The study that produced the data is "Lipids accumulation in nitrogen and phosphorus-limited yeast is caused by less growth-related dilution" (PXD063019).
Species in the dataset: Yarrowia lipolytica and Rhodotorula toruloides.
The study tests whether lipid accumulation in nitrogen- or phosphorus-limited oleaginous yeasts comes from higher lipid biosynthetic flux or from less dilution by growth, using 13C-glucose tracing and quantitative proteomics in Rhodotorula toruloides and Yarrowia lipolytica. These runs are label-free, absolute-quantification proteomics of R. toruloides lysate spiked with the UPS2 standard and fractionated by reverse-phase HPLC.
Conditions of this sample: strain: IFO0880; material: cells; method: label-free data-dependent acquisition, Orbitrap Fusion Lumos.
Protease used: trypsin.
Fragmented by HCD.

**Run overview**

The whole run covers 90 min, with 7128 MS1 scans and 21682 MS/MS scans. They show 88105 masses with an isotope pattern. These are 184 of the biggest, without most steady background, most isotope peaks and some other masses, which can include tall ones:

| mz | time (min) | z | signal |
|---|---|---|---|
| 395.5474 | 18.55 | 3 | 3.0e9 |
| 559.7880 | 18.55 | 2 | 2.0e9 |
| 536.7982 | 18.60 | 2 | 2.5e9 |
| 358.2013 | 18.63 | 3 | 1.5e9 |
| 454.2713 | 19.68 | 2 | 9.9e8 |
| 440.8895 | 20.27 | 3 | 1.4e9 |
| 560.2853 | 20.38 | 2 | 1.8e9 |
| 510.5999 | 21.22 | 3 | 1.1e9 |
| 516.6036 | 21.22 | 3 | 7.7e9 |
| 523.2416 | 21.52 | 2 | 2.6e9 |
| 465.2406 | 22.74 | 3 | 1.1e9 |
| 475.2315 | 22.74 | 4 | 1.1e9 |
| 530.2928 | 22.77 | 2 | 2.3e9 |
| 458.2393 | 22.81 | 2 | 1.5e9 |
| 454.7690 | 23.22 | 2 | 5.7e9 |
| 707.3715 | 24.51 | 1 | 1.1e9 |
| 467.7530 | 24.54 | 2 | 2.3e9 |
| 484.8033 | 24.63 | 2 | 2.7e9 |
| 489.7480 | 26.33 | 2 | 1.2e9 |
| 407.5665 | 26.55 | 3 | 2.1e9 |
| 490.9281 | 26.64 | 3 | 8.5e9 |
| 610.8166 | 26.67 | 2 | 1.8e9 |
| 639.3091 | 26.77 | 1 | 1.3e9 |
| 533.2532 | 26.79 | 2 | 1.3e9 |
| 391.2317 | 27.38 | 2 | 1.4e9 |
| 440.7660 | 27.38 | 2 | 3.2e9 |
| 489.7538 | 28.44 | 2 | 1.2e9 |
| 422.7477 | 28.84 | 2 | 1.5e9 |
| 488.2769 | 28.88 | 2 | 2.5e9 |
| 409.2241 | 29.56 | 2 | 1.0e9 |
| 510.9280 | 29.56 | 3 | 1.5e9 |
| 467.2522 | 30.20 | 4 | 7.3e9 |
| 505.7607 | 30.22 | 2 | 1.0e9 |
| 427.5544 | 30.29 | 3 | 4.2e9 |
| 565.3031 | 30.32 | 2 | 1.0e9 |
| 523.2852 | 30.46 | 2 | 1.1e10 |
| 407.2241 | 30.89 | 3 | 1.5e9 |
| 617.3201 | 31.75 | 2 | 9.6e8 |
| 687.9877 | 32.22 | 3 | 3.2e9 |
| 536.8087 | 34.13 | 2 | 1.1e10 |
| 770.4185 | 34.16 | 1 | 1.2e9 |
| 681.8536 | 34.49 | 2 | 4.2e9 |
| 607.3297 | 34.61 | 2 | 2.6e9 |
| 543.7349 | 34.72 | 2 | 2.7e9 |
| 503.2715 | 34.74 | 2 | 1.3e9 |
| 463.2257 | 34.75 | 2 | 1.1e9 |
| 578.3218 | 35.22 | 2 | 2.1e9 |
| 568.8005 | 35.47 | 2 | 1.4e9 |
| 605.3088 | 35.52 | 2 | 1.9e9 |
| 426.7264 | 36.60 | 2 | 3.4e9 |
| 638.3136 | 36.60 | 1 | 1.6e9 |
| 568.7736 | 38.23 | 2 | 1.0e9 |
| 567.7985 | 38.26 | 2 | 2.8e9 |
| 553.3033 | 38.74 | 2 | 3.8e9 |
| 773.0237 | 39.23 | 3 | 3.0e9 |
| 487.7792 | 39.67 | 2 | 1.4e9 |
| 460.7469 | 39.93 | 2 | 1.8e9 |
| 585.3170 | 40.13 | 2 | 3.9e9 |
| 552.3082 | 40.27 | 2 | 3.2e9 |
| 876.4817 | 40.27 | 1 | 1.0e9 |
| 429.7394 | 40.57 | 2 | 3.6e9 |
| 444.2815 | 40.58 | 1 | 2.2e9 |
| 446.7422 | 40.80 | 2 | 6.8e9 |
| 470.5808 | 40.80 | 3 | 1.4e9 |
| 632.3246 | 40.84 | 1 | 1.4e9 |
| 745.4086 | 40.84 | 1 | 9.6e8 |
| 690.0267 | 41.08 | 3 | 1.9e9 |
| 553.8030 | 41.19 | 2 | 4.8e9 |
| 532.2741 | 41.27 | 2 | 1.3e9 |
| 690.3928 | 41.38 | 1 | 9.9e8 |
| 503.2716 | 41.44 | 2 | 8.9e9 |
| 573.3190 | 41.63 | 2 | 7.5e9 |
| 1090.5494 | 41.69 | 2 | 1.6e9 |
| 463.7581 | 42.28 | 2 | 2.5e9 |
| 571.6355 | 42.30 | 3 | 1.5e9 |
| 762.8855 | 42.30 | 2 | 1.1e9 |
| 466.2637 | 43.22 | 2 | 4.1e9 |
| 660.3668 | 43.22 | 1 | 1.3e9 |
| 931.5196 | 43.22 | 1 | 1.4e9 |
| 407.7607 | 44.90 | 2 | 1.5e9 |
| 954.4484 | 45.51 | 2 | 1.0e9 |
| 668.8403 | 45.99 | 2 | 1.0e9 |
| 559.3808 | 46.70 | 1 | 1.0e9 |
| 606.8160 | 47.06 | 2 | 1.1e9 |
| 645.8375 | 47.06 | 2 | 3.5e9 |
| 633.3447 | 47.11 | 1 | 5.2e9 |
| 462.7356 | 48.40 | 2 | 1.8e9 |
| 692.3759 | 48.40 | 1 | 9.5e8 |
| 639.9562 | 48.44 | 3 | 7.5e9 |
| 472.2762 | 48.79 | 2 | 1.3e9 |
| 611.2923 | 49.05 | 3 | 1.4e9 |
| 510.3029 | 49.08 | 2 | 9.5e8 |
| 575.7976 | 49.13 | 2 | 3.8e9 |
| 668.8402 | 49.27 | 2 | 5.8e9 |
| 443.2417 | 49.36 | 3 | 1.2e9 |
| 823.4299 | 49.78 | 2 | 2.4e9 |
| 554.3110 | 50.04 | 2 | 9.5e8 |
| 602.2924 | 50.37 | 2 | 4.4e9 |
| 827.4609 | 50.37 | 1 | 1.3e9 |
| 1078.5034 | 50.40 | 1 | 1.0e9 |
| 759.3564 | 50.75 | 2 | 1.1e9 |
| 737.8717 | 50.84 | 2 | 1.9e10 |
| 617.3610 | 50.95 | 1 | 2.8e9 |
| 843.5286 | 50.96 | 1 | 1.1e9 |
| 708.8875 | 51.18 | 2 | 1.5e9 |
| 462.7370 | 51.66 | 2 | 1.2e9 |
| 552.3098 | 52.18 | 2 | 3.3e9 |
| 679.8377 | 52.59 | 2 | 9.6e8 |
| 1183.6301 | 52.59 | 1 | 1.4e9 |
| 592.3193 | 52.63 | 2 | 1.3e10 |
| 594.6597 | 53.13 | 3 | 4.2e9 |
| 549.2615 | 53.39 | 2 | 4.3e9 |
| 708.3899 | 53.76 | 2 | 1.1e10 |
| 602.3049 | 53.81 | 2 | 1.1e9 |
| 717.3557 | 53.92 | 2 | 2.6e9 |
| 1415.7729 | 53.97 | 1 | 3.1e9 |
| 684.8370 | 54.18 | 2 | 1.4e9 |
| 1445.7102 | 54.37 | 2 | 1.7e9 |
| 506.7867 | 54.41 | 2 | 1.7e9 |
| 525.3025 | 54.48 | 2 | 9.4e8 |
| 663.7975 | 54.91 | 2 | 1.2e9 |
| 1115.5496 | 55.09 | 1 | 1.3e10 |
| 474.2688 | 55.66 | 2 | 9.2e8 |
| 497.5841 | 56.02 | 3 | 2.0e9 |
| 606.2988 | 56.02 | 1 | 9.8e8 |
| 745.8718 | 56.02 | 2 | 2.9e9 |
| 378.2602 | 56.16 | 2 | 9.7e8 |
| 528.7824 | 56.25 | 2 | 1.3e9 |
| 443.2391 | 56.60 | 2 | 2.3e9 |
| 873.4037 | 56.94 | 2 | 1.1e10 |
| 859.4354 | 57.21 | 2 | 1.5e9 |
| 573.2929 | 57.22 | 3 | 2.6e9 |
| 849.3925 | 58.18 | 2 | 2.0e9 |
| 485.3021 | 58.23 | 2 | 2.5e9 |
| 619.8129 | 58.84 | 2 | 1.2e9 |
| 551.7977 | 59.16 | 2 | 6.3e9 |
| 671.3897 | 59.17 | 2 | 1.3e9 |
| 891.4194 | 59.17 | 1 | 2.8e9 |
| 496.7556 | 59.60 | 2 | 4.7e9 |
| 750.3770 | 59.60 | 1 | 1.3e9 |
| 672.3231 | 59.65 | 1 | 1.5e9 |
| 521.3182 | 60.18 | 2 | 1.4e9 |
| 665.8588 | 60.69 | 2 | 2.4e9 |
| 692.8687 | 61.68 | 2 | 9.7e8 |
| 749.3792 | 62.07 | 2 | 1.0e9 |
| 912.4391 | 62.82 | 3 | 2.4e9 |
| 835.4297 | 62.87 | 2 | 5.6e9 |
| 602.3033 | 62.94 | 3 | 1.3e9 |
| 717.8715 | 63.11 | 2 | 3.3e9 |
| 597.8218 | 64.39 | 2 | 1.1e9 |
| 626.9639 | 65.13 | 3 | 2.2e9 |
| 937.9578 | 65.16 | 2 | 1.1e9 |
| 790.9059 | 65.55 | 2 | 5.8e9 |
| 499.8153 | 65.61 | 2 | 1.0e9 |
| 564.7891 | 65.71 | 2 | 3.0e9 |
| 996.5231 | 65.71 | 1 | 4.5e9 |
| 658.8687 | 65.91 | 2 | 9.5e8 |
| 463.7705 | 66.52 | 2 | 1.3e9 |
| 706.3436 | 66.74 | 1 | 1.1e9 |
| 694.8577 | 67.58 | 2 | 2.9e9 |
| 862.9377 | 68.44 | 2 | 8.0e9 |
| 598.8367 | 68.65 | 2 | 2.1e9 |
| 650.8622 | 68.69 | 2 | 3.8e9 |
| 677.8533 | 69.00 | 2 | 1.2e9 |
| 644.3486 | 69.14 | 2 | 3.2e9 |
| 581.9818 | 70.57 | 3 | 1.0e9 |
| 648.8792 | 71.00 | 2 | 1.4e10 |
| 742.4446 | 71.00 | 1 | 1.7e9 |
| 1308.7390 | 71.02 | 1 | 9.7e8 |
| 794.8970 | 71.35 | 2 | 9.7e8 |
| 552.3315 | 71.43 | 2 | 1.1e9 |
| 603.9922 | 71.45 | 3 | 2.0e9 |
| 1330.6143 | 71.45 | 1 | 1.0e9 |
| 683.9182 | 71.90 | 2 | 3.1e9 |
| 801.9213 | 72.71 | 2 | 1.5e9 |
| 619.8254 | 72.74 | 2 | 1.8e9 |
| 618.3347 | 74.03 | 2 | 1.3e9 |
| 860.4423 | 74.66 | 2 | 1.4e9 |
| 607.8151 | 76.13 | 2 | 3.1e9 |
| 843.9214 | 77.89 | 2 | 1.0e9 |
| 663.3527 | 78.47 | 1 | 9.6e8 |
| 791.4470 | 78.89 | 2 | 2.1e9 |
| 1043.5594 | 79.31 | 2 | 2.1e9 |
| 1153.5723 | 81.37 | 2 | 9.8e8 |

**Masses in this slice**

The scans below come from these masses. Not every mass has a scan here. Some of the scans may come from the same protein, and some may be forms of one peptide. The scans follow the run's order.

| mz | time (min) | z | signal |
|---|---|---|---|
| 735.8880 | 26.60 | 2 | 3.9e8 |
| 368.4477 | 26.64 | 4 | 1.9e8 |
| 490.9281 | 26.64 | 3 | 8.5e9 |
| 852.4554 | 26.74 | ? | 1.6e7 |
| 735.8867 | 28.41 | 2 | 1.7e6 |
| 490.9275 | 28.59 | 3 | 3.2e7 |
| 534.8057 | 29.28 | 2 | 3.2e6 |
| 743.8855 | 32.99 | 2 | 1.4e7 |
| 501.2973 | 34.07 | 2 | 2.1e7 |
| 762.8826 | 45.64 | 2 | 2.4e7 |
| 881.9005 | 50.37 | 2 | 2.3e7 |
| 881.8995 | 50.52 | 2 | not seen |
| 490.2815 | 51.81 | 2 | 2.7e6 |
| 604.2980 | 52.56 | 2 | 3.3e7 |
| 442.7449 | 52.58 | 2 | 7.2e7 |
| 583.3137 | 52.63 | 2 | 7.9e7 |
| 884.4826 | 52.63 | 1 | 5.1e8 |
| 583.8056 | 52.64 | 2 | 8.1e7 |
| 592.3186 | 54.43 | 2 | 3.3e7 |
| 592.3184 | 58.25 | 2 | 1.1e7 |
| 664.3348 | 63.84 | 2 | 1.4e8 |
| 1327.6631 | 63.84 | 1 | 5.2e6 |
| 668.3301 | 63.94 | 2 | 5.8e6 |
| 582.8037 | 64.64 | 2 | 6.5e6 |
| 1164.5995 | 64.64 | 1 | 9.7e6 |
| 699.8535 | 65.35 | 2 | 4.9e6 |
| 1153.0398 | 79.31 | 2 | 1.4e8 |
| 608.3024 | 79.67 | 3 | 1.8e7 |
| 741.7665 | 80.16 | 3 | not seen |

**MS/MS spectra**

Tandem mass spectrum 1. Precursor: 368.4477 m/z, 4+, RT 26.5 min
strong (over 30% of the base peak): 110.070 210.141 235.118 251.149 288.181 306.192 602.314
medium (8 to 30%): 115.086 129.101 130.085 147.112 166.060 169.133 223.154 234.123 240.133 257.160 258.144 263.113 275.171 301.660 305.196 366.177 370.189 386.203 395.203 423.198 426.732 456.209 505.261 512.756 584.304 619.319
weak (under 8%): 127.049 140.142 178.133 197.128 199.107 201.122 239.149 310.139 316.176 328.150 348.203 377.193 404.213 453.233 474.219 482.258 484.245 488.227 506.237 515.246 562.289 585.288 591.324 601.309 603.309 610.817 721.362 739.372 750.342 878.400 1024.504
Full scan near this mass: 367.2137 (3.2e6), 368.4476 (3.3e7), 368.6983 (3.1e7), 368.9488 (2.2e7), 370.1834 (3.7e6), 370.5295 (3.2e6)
Sequences that fit:
1. IHPVGDLHPTEQK (prob. 99%)
Annotation: 147.11 = y1+ | 275.17 = y2+ | 404.21 = y3+ | 505.26 = y4+ | 602.31 = y5+ | 301.66 = y5++ | 739.37 = y6+ | 370.19 = y6++ | 426.73 = y7++ | 484.25 = y8++ | 1024.50 = y9+ | 512.76 = y9++ | 562.29 = y10++ | 610.82 = y11++ | 453.23 = y12+++ | 251.15 = b2+ | 348.20 = b3+ | 619.32 = b6+ | 129.10 = y1-H2O+ | 130.09 = y1-NH3+ | 257.16 = y2-H2O+ | 258.14 = y2-NH3+ | 386.20 = y3-H2O+ | 584.30 = y5-H2O+ | 585.29 = y5-NH3+ | 721.36 = y6-H2O+ | 601.31 = b6-H2O+ | 223.15 = a2+ | 591.32 = a6+ | 169.13 = internal-PV-CO | 197.13 = internal-PV | 199.11 = internal-PT | 235.12 = internal-HP | 310.14 = internal-PTE-H2O | 328.15 = internal-PTE | 366.18 = internal-DLH | 423.20 = internal-GDLH | 456.21 = internal-PTEQ | 482.26 = internal-PVGDL | 110.07 = imm H

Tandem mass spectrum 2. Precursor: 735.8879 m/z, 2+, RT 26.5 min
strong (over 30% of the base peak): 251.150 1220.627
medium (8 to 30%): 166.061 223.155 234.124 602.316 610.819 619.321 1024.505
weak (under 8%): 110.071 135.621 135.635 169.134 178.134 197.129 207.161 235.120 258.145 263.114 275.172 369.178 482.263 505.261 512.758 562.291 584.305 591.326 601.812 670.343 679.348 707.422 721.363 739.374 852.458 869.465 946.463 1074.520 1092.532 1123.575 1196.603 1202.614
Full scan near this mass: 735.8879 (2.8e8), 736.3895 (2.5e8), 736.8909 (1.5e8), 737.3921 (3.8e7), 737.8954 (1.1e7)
The same neutral mass as scan 1, in a different charge state and at about the same time. Recurring here: that scan's y2+, y4+, y5+, y6+, y9+, y9++, y10++ and y11++.
Sequences that fit:
1. IHPVGDLHPTEQK (prob. 99%)
Annotation: 275.17 = y2+ | 505.26 = y4+ | 602.32 = y5+ | 739.37 = y6+ | 852.46 = y7+ | 1024.51 = y9+ | 512.76 = y9++ | 1123.58 = y10+ | 562.29 = y10++ | 1220.63 = y11+ | 610.82 = y11++ | 679.35 = y12++ | 251.15 = b2+ | 619.32 = b6+ | 869.47 = b8+ | 1196.60 = b11+ | 258.15 = y2-NH3+ | 584.31 = y5-H2O+ | 721.36 = y6-H2O+ | 1202.61 = y11-H2O+ | 601.81 = y11-H2O++ | 670.34 = y12-H2O++ | 223.16 = a2+ | 591.33 = a6+ | 169.13 = internal-PV-CO | 197.13 = internal-PV | 235.12 = internal-HP | 369.18 = internal-PVGD | 482.26 = internal-PVGDL | 110.07 = imm H

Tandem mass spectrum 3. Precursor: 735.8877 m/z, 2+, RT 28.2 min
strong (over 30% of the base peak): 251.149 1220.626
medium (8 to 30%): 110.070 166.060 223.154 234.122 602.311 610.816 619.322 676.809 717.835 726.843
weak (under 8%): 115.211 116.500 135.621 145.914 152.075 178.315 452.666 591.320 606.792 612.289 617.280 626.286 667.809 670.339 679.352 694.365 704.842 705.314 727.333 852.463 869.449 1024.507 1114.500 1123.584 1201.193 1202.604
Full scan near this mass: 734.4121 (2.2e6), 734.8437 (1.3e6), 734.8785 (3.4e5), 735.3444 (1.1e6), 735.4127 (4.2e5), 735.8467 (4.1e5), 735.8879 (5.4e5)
Same precursor as scan 2, but 2 min later. Recurring here: scan 2's b8+, y5+, y7+, y9+, y10+, y11+, y11++ and y12++.
Sequences that fit:
1. IHPVGDLHPTEQK (prob. 99%)
Annotation: 602.31 = y5+ | 852.46 = y7+ | 1024.51 = y9+ | 1123.58 = y10+ | 1220.63 = y11+ | 610.82 = y11++ | 679.35 = y12++ | 251.15 = b2+ | 619.32 = b6+ | 869.45 = b8+ | 1202.60 = y11-H2O+ | 670.34 = y12-H2O++ | 223.15 = a2+ | 110.07 = imm H

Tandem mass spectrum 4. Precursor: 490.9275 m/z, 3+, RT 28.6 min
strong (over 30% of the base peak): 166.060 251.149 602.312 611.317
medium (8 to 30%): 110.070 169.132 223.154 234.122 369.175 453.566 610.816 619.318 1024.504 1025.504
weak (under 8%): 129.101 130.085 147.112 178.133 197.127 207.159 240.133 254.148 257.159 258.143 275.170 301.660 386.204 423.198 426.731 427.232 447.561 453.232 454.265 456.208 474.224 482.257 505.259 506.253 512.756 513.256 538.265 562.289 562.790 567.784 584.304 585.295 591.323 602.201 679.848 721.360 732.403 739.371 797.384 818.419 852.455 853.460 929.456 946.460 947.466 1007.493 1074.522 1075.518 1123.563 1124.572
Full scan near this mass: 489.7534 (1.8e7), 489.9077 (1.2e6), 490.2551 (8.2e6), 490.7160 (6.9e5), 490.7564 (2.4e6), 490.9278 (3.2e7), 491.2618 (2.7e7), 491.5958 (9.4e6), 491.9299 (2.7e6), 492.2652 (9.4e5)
The same neutral mass as scan 3, at another charge and at about the same time. Shared peaks include scan 3's b2+, b6+, y5+, y7+, y9+, y10+ and y11++.
Sequences that fit:
1. IHPVGDLHPTEQK (prob. 99%)
Annotation: 147.11 = y1+ | 275.17 = y2+ | 505.26 = y4+ | 602.31 = y5+ | 301.66 = y5++ | 739.37 = y6+ | 852.46 = y7+ | 426.73 = y7++ | 1024.50 = y9+ | 512.76 = y9++ | 1123.56 = y10+ | 562.29 = y10++ | 610.82 = y11++ | 453.23 = y12+++ | 251.15 = b2+ | 619.32 = b6+ | 732.40 = b7+ | 129.10 = y1-H2O+ | 130.09 = y1-NH3+ | 257.16 = y2-H2O+ | 258.14 = y2-NH3+ | 386.20 = y3-H2O+ | 584.30 = y5-H2O+ | 721.36 = y6-H2O+ | 223.15 = a2+ | 591.32 = a6+ | 169.13 = internal-PV-CO | 197.13 = internal-PV | 254.15 = internal-PVG | 369.18 = internal-PVGD | 423.20 = internal-GDLH | 456.21 = internal-PTEQ | 482.26 = internal-PVGDL | 110.07 = imm H

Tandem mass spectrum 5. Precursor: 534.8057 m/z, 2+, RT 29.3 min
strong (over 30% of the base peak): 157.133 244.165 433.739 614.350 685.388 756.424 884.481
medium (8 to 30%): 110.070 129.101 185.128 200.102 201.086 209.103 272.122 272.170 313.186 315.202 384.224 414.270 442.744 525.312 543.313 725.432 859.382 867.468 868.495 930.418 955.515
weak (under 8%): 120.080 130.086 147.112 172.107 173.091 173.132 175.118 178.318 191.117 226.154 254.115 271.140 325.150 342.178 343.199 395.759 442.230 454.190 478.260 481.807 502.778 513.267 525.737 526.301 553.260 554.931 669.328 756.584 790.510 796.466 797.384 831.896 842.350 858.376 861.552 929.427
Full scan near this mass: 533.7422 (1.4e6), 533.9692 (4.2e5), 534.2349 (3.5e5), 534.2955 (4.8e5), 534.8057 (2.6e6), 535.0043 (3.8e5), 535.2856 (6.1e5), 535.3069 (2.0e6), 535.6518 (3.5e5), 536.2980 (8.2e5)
Sequences that fit:
1. LAQAAAEVAPK (prob. 99%)
Annotation: 147.11 = y1+ | 244.17 = y2+ | 315.20 = y3+ | 414.27 = y4+ | 543.31 = y5+ | 614.35 = y6+ | 685.39 = y7+ | 343.20 = y7++ | 756.42 = y8+ | 884.48 = y9+ | 442.74 = y9++ | 955.52 = y10+ | 478.26 = y10++ | 185.13 = b2+ | 313.19 = b3+ | 384.22 = b4+ | 526.30 = b6+ | 129.10 = y1-H2O+ | 130.09 = y1-NH3+ | 226.15 = y2-H2O+ | 433.74 = y9-H2O++ | 157.13 = a2+ | 172.11 = internal-AQ-CO | 173.09 = internal-AE-CO | 200.10 = internal-AQ | 201.09 = internal-AE | 254.12 = internal-AAE-H2O | 271.14 = internal-AQA | 272.12 = internal-AAE | 342.18 = internal-AQAA

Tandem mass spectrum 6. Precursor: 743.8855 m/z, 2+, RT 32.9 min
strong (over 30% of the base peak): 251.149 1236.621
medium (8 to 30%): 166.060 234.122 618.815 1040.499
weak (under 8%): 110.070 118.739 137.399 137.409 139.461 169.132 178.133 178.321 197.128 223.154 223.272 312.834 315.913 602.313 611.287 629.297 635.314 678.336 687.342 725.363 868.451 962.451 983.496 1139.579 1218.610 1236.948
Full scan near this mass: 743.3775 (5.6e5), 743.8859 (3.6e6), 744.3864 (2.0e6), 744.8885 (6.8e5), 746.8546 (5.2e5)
Against scan 1, this peptide measures about 15.99 Da heavier. Recurring here: scan 1's b2+ and y5+. Moved by the same mass, divided by the ion's charge: that scan's y9+ to 1040.50, y11++ to 618.82.
Sequences that fit:
1. IHPVGDLH[Oxidation]PTEQK (prob. 70%)
Annotation: 602.31 = y5+ | 868.45 = y7+ | 1040.50 = y9+ | 1236.62 = y11+ | 618.82 = y11++ | 687.34 = y12++ | 251.15 = b2+ | 1218.61 = y11-H2O+ | 678.34 = y12-H2O++ | 223.15 = a2+ | 169.13 = internal-PV-CO | 197.13 = internal-PV | 635.31 = internal-PVGDLH[Oxidation] | 110.07 = imm H

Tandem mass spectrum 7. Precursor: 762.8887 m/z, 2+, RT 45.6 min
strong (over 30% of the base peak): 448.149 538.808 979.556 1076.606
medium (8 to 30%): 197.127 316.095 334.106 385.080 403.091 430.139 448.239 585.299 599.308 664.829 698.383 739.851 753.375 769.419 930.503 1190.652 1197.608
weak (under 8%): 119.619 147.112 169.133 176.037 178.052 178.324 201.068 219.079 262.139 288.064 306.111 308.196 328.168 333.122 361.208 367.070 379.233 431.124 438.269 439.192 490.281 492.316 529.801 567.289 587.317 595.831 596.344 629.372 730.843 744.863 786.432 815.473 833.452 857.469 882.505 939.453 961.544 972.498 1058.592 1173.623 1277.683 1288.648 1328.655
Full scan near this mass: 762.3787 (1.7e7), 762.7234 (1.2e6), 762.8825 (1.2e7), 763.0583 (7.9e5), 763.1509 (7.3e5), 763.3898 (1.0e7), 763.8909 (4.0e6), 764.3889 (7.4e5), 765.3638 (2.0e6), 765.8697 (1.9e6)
Sequences that fit:
1. PVMPQDAPLTAQEK (prob. 70%)
Annotation: 147.11 = y1+ | 786.43 = y7+ | 857.47 = y8+ | 972.50 = y9+ | 1197.61 = y11+ | 599.31 = y11++ | 1328.66 = y12+ | 664.83 = y12++ | 197.13 = b2+ | 328.17 = b3+ | 169.13 = a2+

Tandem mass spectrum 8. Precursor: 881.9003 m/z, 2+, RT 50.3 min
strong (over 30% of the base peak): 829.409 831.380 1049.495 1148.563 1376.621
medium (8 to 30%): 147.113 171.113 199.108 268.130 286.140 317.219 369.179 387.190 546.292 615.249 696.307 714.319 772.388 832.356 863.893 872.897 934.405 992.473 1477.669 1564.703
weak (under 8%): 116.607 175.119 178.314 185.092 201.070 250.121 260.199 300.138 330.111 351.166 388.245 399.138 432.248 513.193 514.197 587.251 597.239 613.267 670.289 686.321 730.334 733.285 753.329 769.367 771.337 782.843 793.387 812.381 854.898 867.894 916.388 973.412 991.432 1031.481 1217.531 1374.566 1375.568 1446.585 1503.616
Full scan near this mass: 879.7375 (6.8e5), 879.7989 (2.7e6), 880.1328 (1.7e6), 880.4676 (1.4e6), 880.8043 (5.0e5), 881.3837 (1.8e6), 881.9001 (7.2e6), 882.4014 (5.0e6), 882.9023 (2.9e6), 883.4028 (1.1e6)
Sequences that fit:
1. TPSTC[Nethylmaleimide]VGYGPENDGLK (prob. 99%)
Annotation: 147.11 = y1+ | 260.20 = y2+ | 317.22 = y3+ | 432.25 = y4+ | 546.29 = y5+ | 772.39 = y7+ | 829.41 = y8+ | 992.47 = y9+ | 1049.50 = y10+ | 1148.56 = y11+ | 1376.62 = y12+ | 1477.67 = y13+ | 1564.70 = y14+ | 831.38 = y15++ | 199.11 = b2+ | 286.14 = b3+ | 387.19 = b4+ | 615.25 = b5+ | 714.32 = b6+ | 771.34 = b7+ | 934.41 = b8+ | 991.43 = b9+ | 1217.53 = b11+ | 1446.59 = b13+ | 1503.62 = b14+ | 812.38 = y8-NH3+ | 1031.48 = y10-H2O+ | 730.33 = y13-H2O++ | 268.13 = b3-H2O+ | 369.18 = b4-H2O+ | 597.24 = b5-H2O+ | 696.31 = b6-H2O+ | 753.33 = b7-H2O+ | 916.39 = b8-H2O+ | 973.41 = b9-H2O+ | 171.11 = a2+ | 587.25 = a5+ | 686.32 = a6+ | 872.90 = prec-H2O++ | 185.09 = internal-PS | 330.11 = internal-TC[Nethylmaleimide] | 513.19 = internal-PENDG | 514.20 = internal-PSTC[Nethylmaleimide] | 613.27 = internal-PSTC[Nethylmaleimide]V | 670.29 = internal-PSTC[Nethylmaleimide]VG

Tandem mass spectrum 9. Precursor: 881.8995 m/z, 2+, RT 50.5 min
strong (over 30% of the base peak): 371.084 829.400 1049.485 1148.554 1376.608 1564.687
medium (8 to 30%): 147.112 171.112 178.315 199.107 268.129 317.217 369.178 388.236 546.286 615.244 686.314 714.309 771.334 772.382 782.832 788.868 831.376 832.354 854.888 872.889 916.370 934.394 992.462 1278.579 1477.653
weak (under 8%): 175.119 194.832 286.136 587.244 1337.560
The same precursor as scan 8 and at about the same time. Recurring here: scan 8's y8+, y9+, y10+, y11+, y12+, y13+, y14+ and y15++.
Sequences that fit:
1. TPSTC[Nethylmaleimide]VGYGPENDGLK (prob. 99%)
Annotation: 147.11 = y1+ | 317.22 = y3+ | 546.29 = y5+ | 772.38 = y7+ | 829.40 = y8+ | 992.46 = y9+ | 1049.49 = y10+ | 1148.55 = y11+ | 1376.61 = y12+ | 1477.65 = y13+ | 1564.69 = y14+ | 831.38 = y15++ | 199.11 = b2+ | 286.14 = b3+ | 615.24 = b5+ | 714.31 = b6+ | 771.33 = b7+ | 934.39 = b8+ | 268.13 = b3-H2O+ | 369.18 = b4-H2O+ | 171.11 = a2+ | 587.24 = a5+ | 686.31 = a6+ | 872.89 = prec-H2O++

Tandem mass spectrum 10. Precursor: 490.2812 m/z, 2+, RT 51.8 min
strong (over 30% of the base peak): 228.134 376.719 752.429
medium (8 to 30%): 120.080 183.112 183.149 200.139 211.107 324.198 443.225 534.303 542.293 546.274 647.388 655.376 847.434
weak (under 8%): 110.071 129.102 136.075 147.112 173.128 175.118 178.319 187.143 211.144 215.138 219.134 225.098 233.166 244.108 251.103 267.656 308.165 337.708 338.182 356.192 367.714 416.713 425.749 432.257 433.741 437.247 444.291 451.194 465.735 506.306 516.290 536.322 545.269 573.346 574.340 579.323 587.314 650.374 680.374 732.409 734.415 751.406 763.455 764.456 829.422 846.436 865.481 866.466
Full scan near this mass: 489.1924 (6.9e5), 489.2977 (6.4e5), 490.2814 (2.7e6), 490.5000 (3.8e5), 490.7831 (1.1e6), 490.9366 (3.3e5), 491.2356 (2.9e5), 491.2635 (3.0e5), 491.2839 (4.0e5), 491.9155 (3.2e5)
Sequences that fit:
1. LNPLVSHLS (prob. 99%)
Annotation: 219.13 = y2+ | 356.19 = y3+ | 443.23 = y4+ | 542.29 = y5+ | 655.38 = y6+ | 752.43 = y7+ | 376.72 = y7++ | 866.47 = y8+ | 433.74 = y8++ | 228.13 = b2+ | 338.18 = y3-H2O+ | 734.42 = y7-H2O+ | 367.71 = y7-H2O++ | 211.11 = b2-NH3+ | 200.14 = a2+ | 183.15 = internal-PL-CO | 211.14 = internal-PL | 225.10 = internal-SH | 437.25 = internal-LVSH | 534.30 = internal-PLVSH | 647.39 = internal-PLVSHL | 110.07 = imm H

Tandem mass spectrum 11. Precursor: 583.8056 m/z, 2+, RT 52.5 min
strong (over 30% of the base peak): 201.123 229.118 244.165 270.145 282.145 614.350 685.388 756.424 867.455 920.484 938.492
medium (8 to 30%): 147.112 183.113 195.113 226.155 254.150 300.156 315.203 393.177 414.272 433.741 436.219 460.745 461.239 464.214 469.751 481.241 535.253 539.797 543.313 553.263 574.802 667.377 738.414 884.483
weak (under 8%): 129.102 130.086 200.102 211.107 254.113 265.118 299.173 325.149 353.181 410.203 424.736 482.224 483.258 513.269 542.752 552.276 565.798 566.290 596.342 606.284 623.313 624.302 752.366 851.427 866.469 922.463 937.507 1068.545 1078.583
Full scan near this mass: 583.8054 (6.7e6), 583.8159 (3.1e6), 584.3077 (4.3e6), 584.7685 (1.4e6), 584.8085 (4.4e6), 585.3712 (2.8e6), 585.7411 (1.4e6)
Relative to scan 5, this peptide measures about 98.00 Da heavier. Shared peaks include scan 5's y1+, y2+, y3+, y4+, y5+, y6+, y7+ and y8+. Shifted by that mass: scan 5's b4+ to 482.22 (b5+ here), b6+ to 624.30 (b7+ here).
Sequences that fit:
1. DLAQ[Ammonia-loss]AAAEVAPK (prob. 65%)
Annotation: 147.11 = y1+ | 244.17 = y2+ | 315.20 = y3+ | 414.27 = y4+ | 543.31 = y5+ | 614.35 = y6+ | 685.39 = y7+ | 756.42 = y8+ | 867.46 = y9+ | 938.49 = y10+ | 469.75 = y10++ | 229.12 = b2+ | 300.16 = b3+ | 482.22 = b5+ | 553.26 = b6+ | 624.30 = b7+ | 129.10 = y1-H2O+ | 130.09 = y1-NH3+ | 226.16 = y2-H2O+ | 596.34 = y6-H2O+ | 667.38 = y7-H2O+ | 738.41 = y8-H2O+ | 920.48 = y10-H2O+ | 460.75 = y10-H2O++ | 461.24 = y10-NH3++ | 211.11 = b2-H2O+ | 282.15 = b3-H2O+ | 393.18 = b4-H2O+ | 464.21 = b5-H2O+ | 535.25 = b6-H2O+ | 606.28 = b7-H2O+ | 201.12 = a2+ | 574.80 = prec-H2O++ | 254.11 = internal-AQ[Ammonia-loss]A | 325.15 = internal-AQ[Ammonia-loss]AA

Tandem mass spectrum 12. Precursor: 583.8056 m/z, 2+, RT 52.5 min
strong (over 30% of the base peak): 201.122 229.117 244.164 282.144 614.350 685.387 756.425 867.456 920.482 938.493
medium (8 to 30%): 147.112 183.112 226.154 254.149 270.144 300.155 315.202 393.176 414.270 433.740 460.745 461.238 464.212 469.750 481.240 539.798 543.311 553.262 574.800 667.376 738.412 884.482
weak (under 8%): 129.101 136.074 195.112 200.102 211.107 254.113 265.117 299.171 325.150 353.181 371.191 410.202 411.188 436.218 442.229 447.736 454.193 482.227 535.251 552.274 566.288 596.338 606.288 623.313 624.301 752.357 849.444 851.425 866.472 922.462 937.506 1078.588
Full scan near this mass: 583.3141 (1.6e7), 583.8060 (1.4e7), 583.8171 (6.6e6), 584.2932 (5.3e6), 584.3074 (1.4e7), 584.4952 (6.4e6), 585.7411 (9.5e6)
Relative to scan 5, the neutral mass is about 98.00 Da heavier. Recurring here: scan 5's y1+, y2+, y3+, y4+, y5+, y6+, y7+ and y8+. Shifted by that mass: scan 5's b3+ to 411.19 (b4+ here), b4+ to 482.23 (b5+ here), b6+ to 624.30 (b7+ here).
Sequences that fit:
1. DLAQ[Ammonia-loss]AAAEVAPK (prob. 75%)
Annotation: 147.11 = y1+ | 244.16 = y2+ | 315.20 = y3+ | 414.27 = y4+ | 543.31 = y5+ | 614.35 = y6+ | 685.39 = y7+ | 756.43 = y8+ | 867.46 = y9+ | 938.49 = y10+ | 469.75 = y10++ | 229.12 = b2+ | 300.16 = b3+ | 411.19 = b4+ | 482.23 = b5+ | 553.26 = b6+ | 624.30 = b7+ | 129.10 = y1-H2O+ | 226.15 = y2-H2O+ | 596.34 = y6-H2O+ | 667.38 = y7-H2O+ | 738.41 = y8-H2O+ | 849.44 = y9-H2O+ | 920.48 = y10-H2O+ | 460.75 = y10-H2O++ | 461.24 = y10-NH3++ | 211.11 = b2-H2O+ | 282.14 = b3-H2O+ | 393.18 = b4-H2O+ | 464.21 = b5-H2O+ | 535.25 = b6-H2O+ | 606.29 = b7-H2O+ | 201.12 = a2+ | 574.80 = prec-H2O++ | 254.11 = internal-AQ[Ammonia-loss]A | 325.15 = internal-AQ[Ammonia-loss]AA | 371.19 = internal-AAEV

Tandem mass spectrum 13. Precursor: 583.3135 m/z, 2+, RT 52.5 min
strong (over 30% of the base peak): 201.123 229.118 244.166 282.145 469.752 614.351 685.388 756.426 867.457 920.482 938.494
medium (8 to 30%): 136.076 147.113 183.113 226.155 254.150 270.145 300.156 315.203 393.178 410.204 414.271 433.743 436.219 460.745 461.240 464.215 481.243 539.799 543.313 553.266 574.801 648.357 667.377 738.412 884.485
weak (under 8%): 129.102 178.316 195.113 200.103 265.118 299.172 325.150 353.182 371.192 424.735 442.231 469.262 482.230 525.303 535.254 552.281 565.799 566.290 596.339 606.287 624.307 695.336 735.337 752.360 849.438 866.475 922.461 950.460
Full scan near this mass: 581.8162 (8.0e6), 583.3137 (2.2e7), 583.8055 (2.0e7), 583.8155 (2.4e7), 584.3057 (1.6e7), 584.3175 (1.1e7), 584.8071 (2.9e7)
Sequences that fit: no confident match

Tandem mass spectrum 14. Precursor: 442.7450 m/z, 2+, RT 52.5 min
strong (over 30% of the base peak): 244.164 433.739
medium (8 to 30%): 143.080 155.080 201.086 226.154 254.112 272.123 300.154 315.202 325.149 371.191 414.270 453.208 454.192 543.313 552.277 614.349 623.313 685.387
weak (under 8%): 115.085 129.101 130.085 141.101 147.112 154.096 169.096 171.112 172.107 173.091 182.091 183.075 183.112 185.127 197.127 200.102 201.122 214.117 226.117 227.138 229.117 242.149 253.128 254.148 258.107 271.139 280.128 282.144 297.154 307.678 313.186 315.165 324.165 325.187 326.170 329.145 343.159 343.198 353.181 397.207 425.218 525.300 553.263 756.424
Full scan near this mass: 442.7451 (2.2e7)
Relative to scan 5, this peptide measures about 184.12 Da lighter. Recurring here: that scan's y2+, y3+, y4+, y5+, y6+, y7+, y7++ and y8+. Moved by the same mass: scan 5's b4+ to 200.10 (b2+ here).
Sequences that fit:
1. QAAAEVAPK (prob. 99%)
Annotation: 147.11 = y1+ | 244.16 = y2+ | 315.20 = y3+ | 414.27 = y4+ | 543.31 = y5+ | 614.35 = y6+ | 307.68 = y6++ | 685.39 = y7+ | 343.20 = y7++ | 756.42 = y8+ | 200.10 = b2+ | 271.14 = b3+ | 129.10 = y1-H2O+ | 130.09 = y1-NH3+ | 226.15 = y2-H2O+ | 227.14 = y2-NH3+ | 525.30 = y5-H2O+ | 182.09 = b2-H2O+ | 183.08 = b2-NH3+ | 253.13 = b3-H2O+ | 254.11 = b3-NH3+ | 324.17 = b4-H2O+ | 325.15 = b4-NH3+ | 453.21 = b5-H2O+ | 454.19 = b5-NH3+ | 552.28 = b6-H2O+ | 553.26 = b6-NH3+ | 623.31 = b7-H2O+ | 172.11 = a2+ | 433.74 = prec-H2O++ | 115.09 = internal-AA-CO | 141.10 = internal-AP-CO | 143.08 = internal-AA | 169.10 = internal-AP | 171.11 = internal-VA | 173.09 = internal-AE-CO | 201.09 = internal-AE | 201.12 = internal-EV-CO | 214.12 = internal-AAA | 229.12 = internal-EV | 272.12 = internal-AAE | 282.14 = internal-AEV-H2O | 300.15 = internal-AEV | 343.16 = internal-AAAE | 371.19 = internal-AAEV | 397.21 = internal-EVAP

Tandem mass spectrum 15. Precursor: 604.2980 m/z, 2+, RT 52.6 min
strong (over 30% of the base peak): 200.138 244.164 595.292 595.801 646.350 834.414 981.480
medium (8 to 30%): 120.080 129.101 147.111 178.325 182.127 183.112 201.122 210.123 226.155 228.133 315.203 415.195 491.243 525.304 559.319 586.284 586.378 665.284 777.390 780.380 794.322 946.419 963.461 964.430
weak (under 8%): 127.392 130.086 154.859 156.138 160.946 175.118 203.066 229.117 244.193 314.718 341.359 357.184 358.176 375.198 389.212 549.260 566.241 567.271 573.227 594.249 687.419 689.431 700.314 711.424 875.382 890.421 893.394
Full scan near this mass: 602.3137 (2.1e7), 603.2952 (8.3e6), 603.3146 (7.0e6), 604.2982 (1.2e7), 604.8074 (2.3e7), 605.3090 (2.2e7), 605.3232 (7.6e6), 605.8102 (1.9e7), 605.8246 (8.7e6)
Relative to scan 5, the neutral mass is about 138.98 Da heavier. Recurring here: that scan's y1+, y2+ and y3+.
Sequences that fit:
1. DLAQAAAEVAPK with an aluminium ion in place of three protons (+23.958 Da) (unlocalised) (prob. 90%)
Annotation: 147.11 = y1+ | 244.16 = y2+ | 315.20 = y3+ | 567.27 = y5+ | 780.38 = y8+ | 229.12 = b2+ | 794.32 = b8+ | 893.39 = b9+ | 964.43 = b10+ | 129.10 = y1-H2O+ | 130.09 = y1-NH3+ | 226.16 = y2-H2O+ | 549.26 = y5-H2O+ | 890.42 = y9-H2O+ | 875.38 = b9-H2O+ | 946.42 = b10-H2O+ | 201.12 = a2+ | 595.29 = prec-H2O++

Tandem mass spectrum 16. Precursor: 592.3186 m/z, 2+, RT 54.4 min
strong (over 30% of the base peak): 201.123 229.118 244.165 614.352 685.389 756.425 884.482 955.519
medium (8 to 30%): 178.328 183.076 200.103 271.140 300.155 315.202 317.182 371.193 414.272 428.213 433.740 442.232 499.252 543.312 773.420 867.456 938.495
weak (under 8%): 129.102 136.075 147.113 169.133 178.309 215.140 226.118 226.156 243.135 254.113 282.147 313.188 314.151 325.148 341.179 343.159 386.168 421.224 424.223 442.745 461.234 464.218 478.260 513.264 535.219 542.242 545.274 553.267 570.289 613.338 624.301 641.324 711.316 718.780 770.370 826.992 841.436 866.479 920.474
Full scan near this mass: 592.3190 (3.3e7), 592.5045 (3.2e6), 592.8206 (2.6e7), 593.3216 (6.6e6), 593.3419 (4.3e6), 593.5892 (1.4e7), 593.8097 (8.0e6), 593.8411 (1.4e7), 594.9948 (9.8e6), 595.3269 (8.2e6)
Relative to scan 15, this peptide measures about 23.96 Da lighter. Recurring here: that scan's b2+, y1+, y2+ and y3+. Moved by the same mass: that scan's b8+ to 770.37, y5+ to 543.31, y8+ to 756.43.
Sequences that fit:
1. DLAQAAAEVAPK (prob. 99%)
Annotation: 147.11 = y1+ | 244.17 = y2+ | 315.20 = y3+ | 414.27 = y4+ | 543.31 = y5+ | 614.35 = y6+ | 685.39 = y7+ | 756.43 = y8+ | 884.48 = y9+ | 442.75 = y9++ | 955.52 = y10+ | 478.26 = y10++ | 229.12 = b2+ | 300.16 = b3+ | 428.21 = b4+ | 499.25 = b5+ | 570.29 = b6+ | 641.32 = b7+ | 770.37 = b8+ | 129.10 = y1-H2O+ | 226.16 = y2-H2O+ | 866.48 = y9-H2O+ | 867.46 = y9-NH3+ | 433.74 = y9-H2O++ | 938.50 = y10-NH3+ | 282.15 = b3-H2O+ | 553.27 = b6-NH3+ | 624.30 = b7-NH3+ | 201.12 = a2+ | 200.10 = internal-AQ | 271.14 = internal-AQA | 313.19 = internal-LAQ | 343.16 = internal-AAAE | 371.19 = internal-AAEV

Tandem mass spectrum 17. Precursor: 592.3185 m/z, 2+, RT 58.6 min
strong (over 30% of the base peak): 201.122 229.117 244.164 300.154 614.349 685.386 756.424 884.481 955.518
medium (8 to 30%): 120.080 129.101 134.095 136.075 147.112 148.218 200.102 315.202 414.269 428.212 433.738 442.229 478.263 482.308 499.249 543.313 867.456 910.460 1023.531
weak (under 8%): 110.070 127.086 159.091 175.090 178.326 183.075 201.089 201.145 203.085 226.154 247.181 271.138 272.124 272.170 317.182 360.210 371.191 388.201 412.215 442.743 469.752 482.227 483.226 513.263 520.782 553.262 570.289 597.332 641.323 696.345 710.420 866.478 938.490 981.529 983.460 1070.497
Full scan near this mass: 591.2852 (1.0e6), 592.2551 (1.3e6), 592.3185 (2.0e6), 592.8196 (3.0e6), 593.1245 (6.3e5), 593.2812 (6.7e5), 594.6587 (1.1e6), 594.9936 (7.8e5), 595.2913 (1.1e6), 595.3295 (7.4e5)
Same precursor as scan 16, but 4 min later. Shared peaks include that scan's y5+, y6+, y7+, y8+, y9+, y9++, y10+ and y10++.
Sequences that fit:
1. DLAQAAAEVAPK (prob. 99%)
Annotation: 147.11 = y1+ | 244.16 = y2+ | 315.20 = y3+ | 414.27 = y4+ | 543.31 = y5+ | 614.35 = y6+ | 685.39 = y7+ | 756.42 = y8+ | 884.48 = y9+ | 442.74 = y9++ | 955.52 = y10+ | 478.26 = y10++ | 229.12 = b2+ | 300.15 = b3+ | 428.21 = b4+ | 499.25 = b5+ | 570.29 = b6+ | 641.32 = b7+ | 129.10 = y1-H2O+ | 226.15 = y2-H2O+ | 866.48 = y9-H2O+ | 867.46 = y9-NH3+ | 433.74 = y9-H2O++ | 938.49 = y10-NH3+ | 469.75 = y10-NH3++ | 482.23 = b5-NH3+ | 553.26 = b6-NH3+ | 201.12 = a2+ | 200.10 = internal-AQ | 271.14 = internal-AQA | 272.12 = internal-AAE | 371.19 = internal-AAEV

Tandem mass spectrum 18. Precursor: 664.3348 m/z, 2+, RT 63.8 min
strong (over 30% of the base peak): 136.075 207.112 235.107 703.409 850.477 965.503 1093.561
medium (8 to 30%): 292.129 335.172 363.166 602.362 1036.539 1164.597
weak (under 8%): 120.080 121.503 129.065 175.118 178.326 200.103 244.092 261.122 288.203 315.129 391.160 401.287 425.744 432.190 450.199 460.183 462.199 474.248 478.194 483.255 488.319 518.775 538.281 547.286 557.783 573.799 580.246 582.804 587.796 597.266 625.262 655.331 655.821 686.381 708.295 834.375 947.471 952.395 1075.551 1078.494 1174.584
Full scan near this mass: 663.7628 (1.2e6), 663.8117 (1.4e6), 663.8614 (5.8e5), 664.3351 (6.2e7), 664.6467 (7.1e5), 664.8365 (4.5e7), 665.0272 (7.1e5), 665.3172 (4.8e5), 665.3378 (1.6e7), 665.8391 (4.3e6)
Sequences that fit:
1. YAGADFTNSLLR (prob. 99%)
Annotation: 175.12 = y1+ | 288.20 = y2+ | 401.29 = y3+ | 488.32 = y4+ | 602.36 = y5+ | 703.41 = y6+ | 850.48 = y7+ | 425.74 = y7++ | 965.50 = y8+ | 483.26 = y8++ | 1036.54 = y9+ | 518.78 = y9++ | 1093.56 = y10+ | 547.29 = y10++ | 1164.60 = y11+ | 582.80 = y11++ | 235.11 = b2+ | 292.13 = b3+ | 363.17 = b4+ | 478.19 = b5+ | 625.26 = b6+ | 686.38 = y6-NH3+ | 474.25 = y8-H2O++ | 1075.55 = y10-H2O+ | 538.28 = y10-H2O++ | 573.80 = y11-H2O++ | 460.18 = b5-H2O+ | 708.30 = b7-H2O+ | 207.11 = a2+ | 335.17 = a4+ | 450.20 = a5+ | 597.27 = a6+ | 655.33 = prec-H2O++ | 655.82 = prec-NH3++ | 129.07 = internal-AG | 200.10 = internal-AGA | 244.09 = internal-GAD | 315.13 = internal-AGAD | 391.16 = internal-GADF | 120.08 = imm F | 136.08 = imm Y

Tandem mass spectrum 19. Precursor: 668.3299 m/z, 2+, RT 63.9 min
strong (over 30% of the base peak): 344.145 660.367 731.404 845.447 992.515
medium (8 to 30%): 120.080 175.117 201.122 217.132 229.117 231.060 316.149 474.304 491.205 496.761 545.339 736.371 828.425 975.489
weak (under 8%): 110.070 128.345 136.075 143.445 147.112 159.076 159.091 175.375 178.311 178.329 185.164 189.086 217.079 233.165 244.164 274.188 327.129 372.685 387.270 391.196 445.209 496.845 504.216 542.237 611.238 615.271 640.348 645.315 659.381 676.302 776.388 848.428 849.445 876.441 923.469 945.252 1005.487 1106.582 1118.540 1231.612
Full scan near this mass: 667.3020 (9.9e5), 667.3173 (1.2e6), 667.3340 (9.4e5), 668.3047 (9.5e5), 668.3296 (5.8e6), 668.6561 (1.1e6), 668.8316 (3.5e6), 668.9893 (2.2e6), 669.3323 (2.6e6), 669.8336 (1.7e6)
Sequences that fit:
1. DDLFNAN[Deamidated]ASIVR (prob. 99%)
Annotation: 175.12 = y1+ | 274.19 = y2+ | 387.27 = y3+ | 474.30 = y4+ | 545.34 = y5+ | 660.37 = y6+ | 731.40 = y7+ | 845.45 = y8+ | 992.52 = y9+ | 496.76 = y9++ | 231.06 = b2+ | 344.15 = b3+ | 828.43 = y8-NH3+ | 975.49 = y9-NH3+ | 316.15 = a3+ | 159.08 = internal-AS | 201.12 = internal-SI | 229.12 = internal-DL | 120.08 = imm F

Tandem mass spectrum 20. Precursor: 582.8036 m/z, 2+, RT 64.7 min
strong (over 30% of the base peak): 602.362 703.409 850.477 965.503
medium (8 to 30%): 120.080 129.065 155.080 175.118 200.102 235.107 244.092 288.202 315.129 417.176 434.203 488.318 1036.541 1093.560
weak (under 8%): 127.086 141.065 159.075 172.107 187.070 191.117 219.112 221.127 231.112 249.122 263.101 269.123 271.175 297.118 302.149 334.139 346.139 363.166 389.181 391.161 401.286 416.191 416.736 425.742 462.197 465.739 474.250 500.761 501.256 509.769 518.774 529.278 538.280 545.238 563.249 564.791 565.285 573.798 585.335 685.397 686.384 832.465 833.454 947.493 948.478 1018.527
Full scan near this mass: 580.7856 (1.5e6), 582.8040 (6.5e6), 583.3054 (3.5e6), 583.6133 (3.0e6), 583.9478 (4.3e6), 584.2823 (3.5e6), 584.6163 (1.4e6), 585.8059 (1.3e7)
Relative to scan 18, this peptide measures about 163.06 Da lighter. Recurring here: that scan's y5+, y6+, y7+, y7++, y8+, y9+, y9++ and y10+. Shifted by that mass: scan 18's b3+ to 129.07 (b2+ here), b4+ to 200.10 (b3+ here), b5+ to 315.13 (b4+ here), b6+ to 462.20 (b5+ here).
Sequences that fit:
1. AGADFTNSLLR (prob. 99%)
Annotation: 175.12 = y1+ | 288.20 = y2+ | 401.29 = y3+ | 488.32 = y4+ | 602.36 = y5+ | 703.41 = y6+ | 850.48 = y7+ | 425.74 = y7++ | 965.50 = y8+ | 1036.54 = y9+ | 518.77 = y9++ | 1093.56 = y10+ | 129.07 = b2+ | 200.10 = b3+ | 315.13 = b4+ | 462.20 = b5+ | 563.25 = b6+ | 271.18 = y2-NH3+ | 585.34 = y5-NH3+ | 685.40 = y6-H2O+ | 686.38 = y6-NH3+ | 832.47 = y7-H2O+ | 833.45 = y7-NH3+ | 416.74 = y7-H2O++ | 947.49 = y8-H2O+ | 948.48 = y8-NH3+ | 474.25 = y8-H2O++ | 1018.53 = y9-H2O+ | 509.77 = y9-H2O++ | 538.28 = y10-H2O++ | 297.12 = b4-H2O+ | 545.24 = b6-H2O+ | 172.11 = a3+ | 434.20 = a5+ | 573.80 = prec-H2O++ | 159.08 = internal-AD-CO | 187.07 = internal-AD | 221.13 = internal-FT-CO | 231.11 = internal-FT-H2O | 235.11 = internal-DF-CO | 244.09 = internal-GAD | 249.12 = internal-FT | 263.10 = internal-DF | 334.14 = internal-ADF | 363.17 = internal-FTN | 391.16 = internal-GADF | 120.08 = imm F

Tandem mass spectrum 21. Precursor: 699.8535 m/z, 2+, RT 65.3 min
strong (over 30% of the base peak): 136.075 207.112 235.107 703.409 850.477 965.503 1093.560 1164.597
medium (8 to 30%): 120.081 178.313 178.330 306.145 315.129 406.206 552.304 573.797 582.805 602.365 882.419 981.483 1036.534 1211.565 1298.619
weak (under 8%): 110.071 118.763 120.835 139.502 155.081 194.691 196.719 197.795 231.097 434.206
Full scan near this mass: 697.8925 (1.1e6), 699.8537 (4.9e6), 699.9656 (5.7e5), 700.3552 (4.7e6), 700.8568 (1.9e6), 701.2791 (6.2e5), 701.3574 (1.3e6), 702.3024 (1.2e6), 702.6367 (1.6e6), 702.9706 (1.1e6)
Compared with scan 18, this peptide measures about 71.04 Da heavier. Recurring here: that scan's y5+, y6+, y7+, y8+, y9+, y10+, y11+ and y11++. Moved by the same mass: scan 18's b2+ to 306.15 (b3+ here), b4+ to 434.21 (b5+ here).
Sequences that fit:
1. AYAGADFTNSLLR (prob. 99%)
Annotation: 602.37 = y5+ | 703.41 = y6+ | 850.48 = y7+ | 965.50 = y8+ | 1036.53 = y9+ | 1093.56 = y10+ | 1164.60 = y11+ | 582.81 = y11++ | 235.11 = b2+ | 306.15 = b3+ | 434.21 = b5+ | 573.80 = y11-H2O++ | 207.11 = a2+ | 406.21 = a5+ | 315.13 = internal-AGAD | 120.08 = imm F | 136.08 = imm Y

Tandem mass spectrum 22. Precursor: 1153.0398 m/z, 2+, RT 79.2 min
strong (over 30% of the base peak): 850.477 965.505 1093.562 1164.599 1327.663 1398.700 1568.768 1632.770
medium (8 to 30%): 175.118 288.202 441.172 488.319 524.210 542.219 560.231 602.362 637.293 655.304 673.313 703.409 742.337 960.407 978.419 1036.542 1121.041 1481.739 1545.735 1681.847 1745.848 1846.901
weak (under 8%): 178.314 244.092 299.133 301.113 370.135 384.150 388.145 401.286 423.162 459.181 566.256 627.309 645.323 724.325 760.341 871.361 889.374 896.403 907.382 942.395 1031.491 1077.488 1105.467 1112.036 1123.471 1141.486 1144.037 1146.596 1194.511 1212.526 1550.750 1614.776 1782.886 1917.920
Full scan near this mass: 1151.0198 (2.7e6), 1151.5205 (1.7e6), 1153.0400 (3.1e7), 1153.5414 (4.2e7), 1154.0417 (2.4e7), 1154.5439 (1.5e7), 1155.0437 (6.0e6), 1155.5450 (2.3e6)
Against scan 21, this peptide measures about 906.37 Da heavier. Shared peaks include that scan's y5+, y6+, y7+, y8+, y9+, y10+ and y11+. Moved by the same mass: that scan's b2+ to 1141.49 (b12+ here), b3+ to 1212.53 (b13+ here).
Sequences that fit:
1. DGAGSATLSM[Oxidation]AYAGADFTNSLLR (prob. 99%)
Annotation: 175.12 = y1+ | 288.20 = y2+ | 401.29 = y3+ | 488.32 = y4+ | 602.36 = y5+ | 703.41 = y6+ | 850.48 = y7+ | 965.51 = y8+ | 1036.54 = y9+ | 1093.56 = y10+ | 1164.60 = y11+ | 1327.66 = y12+ | 1398.70 = y13+ | 1545.74 = y14+ | 1632.77 = y15+ | 1745.85 = y16+ | 1846.90 = y17+ | 1917.92 = y18+ | 1031.49 = y20++ | 244.09 = b3+ | 301.11 = b4+ | 388.15 = b5+ | 459.18 = b6+ | 560.23 = b7+ | 673.31 = b8+ | 760.34 = b9+ | 907.38 = b10+ | 978.42 = b11+ | 1141.49 = b12+ | 1212.53 = b13+ | 1146.60 = y11-H2O+ | 1481.74 = y14-CH4SO+ | 1568.77 = y15-CH4SO+ | 1681.85 = y16-CH4SO+ | 370.14 = b5-H2O+ | 441.17 = b6-H2O+ | 542.22 = b7-H2O+ | 655.30 = b8-H2O+ | 742.34 = b9-H2O+ | 889.37 = b10-H2O+ | 960.41 = b11-H2O+ | 1077.49 = b12-CH4SO+ | 1123.47 = b12-H2O+ | 1194.51 = b13-H2O+ | 645.32 = a8+ | 1121.04 = prec-CH4SO++ | 1144.04 = prec-H2O++

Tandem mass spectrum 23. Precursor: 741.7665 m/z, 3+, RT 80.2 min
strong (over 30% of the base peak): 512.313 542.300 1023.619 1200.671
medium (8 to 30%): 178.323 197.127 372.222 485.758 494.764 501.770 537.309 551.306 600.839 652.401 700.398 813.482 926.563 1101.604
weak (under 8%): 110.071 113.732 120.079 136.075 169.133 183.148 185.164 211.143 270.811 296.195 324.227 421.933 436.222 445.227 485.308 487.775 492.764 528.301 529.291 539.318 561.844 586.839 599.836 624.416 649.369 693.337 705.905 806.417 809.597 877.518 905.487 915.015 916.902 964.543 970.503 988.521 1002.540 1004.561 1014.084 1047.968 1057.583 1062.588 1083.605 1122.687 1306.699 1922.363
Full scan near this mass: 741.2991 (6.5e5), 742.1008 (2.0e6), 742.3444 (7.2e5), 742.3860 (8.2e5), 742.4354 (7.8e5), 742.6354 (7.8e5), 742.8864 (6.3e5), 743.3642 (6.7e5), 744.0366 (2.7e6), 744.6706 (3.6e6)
Sequences that fit:
1. VPVVGGHSGPTIVPLLSQLPAGK (prob. 99%)
Annotation: 372.22 = y4+ | 485.31 = y5+ | 700.40 = y7+ | 813.48 = y8+ | 926.56 = y9+ | 1023.62 = y10+ | 512.31 = y10++ | 1122.69 = y11+ | 561.84 = y11++ | 915.02 = y19++ | 964.54 = y20++ | 1014.08 = y21++ | 197.13 = b2+ | 296.20 = b3+ | 988.52 = b11+ | 494.76 = b11++ | 1101.60 = b12+ | 551.31 = b12++ | 1200.67 = b13+ | 600.84 = b13++ | 649.37 = b14++ | 705.91 = b15++ | 970.50 = b11-H2O+ | 485.76 = b11-H2O++ | 542.30 = b12-H2O++ | 169.13 = a2+ | 183.15 = internal-PL-CO | 211.14 = internal-PL | 324.23 = internal-PLL | 539.32 = internal-PLLSQ | 652.40 = internal-PLLSQL | 110.07 = imm H

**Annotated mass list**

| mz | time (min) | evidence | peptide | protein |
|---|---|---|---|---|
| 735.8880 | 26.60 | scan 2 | IHPVGDLHPTEQK | malate dehydrogenase (A0A0K3CQJ5) |
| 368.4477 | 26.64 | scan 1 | IHPVGDLHPTEQK | malate dehydrogenase (A0A0K3CQJ5) |
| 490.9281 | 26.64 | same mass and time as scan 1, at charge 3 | IHPVGDLHPTEQK | malate dehydrogenase (A0A0K3CQJ5) |
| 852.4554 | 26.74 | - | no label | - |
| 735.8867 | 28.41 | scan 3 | IHPVGDLHPTEQK | malate dehydrogenase (A0A0K3CQJ5) |
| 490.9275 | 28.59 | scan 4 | IHPVGDLHPTEQK | malate dehydrogenase (A0A0K3CQJ5) |
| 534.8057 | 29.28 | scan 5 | LAQAAAEVAPK | malate dehydrogenase (A0A0K3CQJ5) |
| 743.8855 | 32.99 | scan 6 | IHPVGDLH[Oxidation]PTEQK (uncertain) | malate dehydrogenase (A0A0K3CQJ5), if the peptide is right |
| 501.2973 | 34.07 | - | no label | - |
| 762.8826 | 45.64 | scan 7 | PVMPQDAPLTAQEK (uncertain) | malate dehydrogenase (A0A0K3CQJ5), if the peptide is right |
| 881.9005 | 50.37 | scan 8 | TPSTC[Nethylmaleimide]VGYGPENDGLK | malate dehydrogenase (A0A0K3CQJ5) |
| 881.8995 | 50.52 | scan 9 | TPSTC[Nethylmaleimide]VGYGPENDGLK | malate dehydrogenase (A0A0K3CQJ5) |
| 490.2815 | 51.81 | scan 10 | LNPLVSHLS | malate dehydrogenase (A0A0K3CQJ5) |
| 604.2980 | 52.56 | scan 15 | DLAQAAAEVAPK with an aluminium ion in place of three protons (+23.958 Da); the site is not settled | malate dehydrogenase (A0A0K3CQJ5) |
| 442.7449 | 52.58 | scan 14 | QAAAEVAPK | malate dehydrogenase (A0A0K3CQJ5) |
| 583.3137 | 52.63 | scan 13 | no label | - |
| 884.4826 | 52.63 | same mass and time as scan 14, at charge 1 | QAAAEVAPK | malate dehydrogenase (A0A0K3CQJ5) |
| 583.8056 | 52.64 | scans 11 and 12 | DLAQ[Ammonia-loss]AAAEVAPK (uncertain) | malate dehydrogenase (A0A0K3CQJ5), if the peptide is right |
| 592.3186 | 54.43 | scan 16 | DLAQAAAEVAPK | malate dehydrogenase (A0A0K3CQJ5) |
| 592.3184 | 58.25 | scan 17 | DLAQAAAEVAPK | malate dehydrogenase (A0A0K3CQJ5) |
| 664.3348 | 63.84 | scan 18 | YAGADFTNSLLR | malate dehydrogenase (A0A0K3CQJ5) |
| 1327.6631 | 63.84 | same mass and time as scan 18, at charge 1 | YAGADFTNSLLR | malate dehydrogenase (A0A0K3CQJ5) |
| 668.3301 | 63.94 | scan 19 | DDLFNAN[Deamidated]ASIVR | malate dehydrogenase (A0A0K3CQJ5) |
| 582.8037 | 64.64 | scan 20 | AGADFTNSLLR | malate dehydrogenase (A0A0K3CQJ5) |
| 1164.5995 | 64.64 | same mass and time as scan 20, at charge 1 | AGADFTNSLLR | malate dehydrogenase (A0A0K3CQJ5) |
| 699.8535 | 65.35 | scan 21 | AYAGADFTNSLLR | malate dehydrogenase (A0A0K3CQJ5) |
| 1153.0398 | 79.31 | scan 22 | DGAGSATLSM[Oxidation]AYAGADFTNSLLR | malate dehydrogenase (A0A0K3CQJ5) |
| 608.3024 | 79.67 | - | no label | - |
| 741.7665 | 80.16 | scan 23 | VPVVGGHSGPTIVPLLSQLPAGK | malate dehydrogenase (A0A0K3CQJ5) |

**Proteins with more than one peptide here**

- Scans 1, 2, 3, 4, 5, 8, 9, 10, 14, 15, 16, 17, 18, 19, 20, 21, 22 and 23: 12 peptides of malate dehydrogenase (FGENESH: predicted gene_15.109, A0A0K3CQJ5). These scans cover residues 2130-2138, 2157-2172, 2196-2219, 2279-2301, 2330-2352 and 2394-2406 of its 2428 residues. Scans 6, 7, 11 and 12 may belong here too.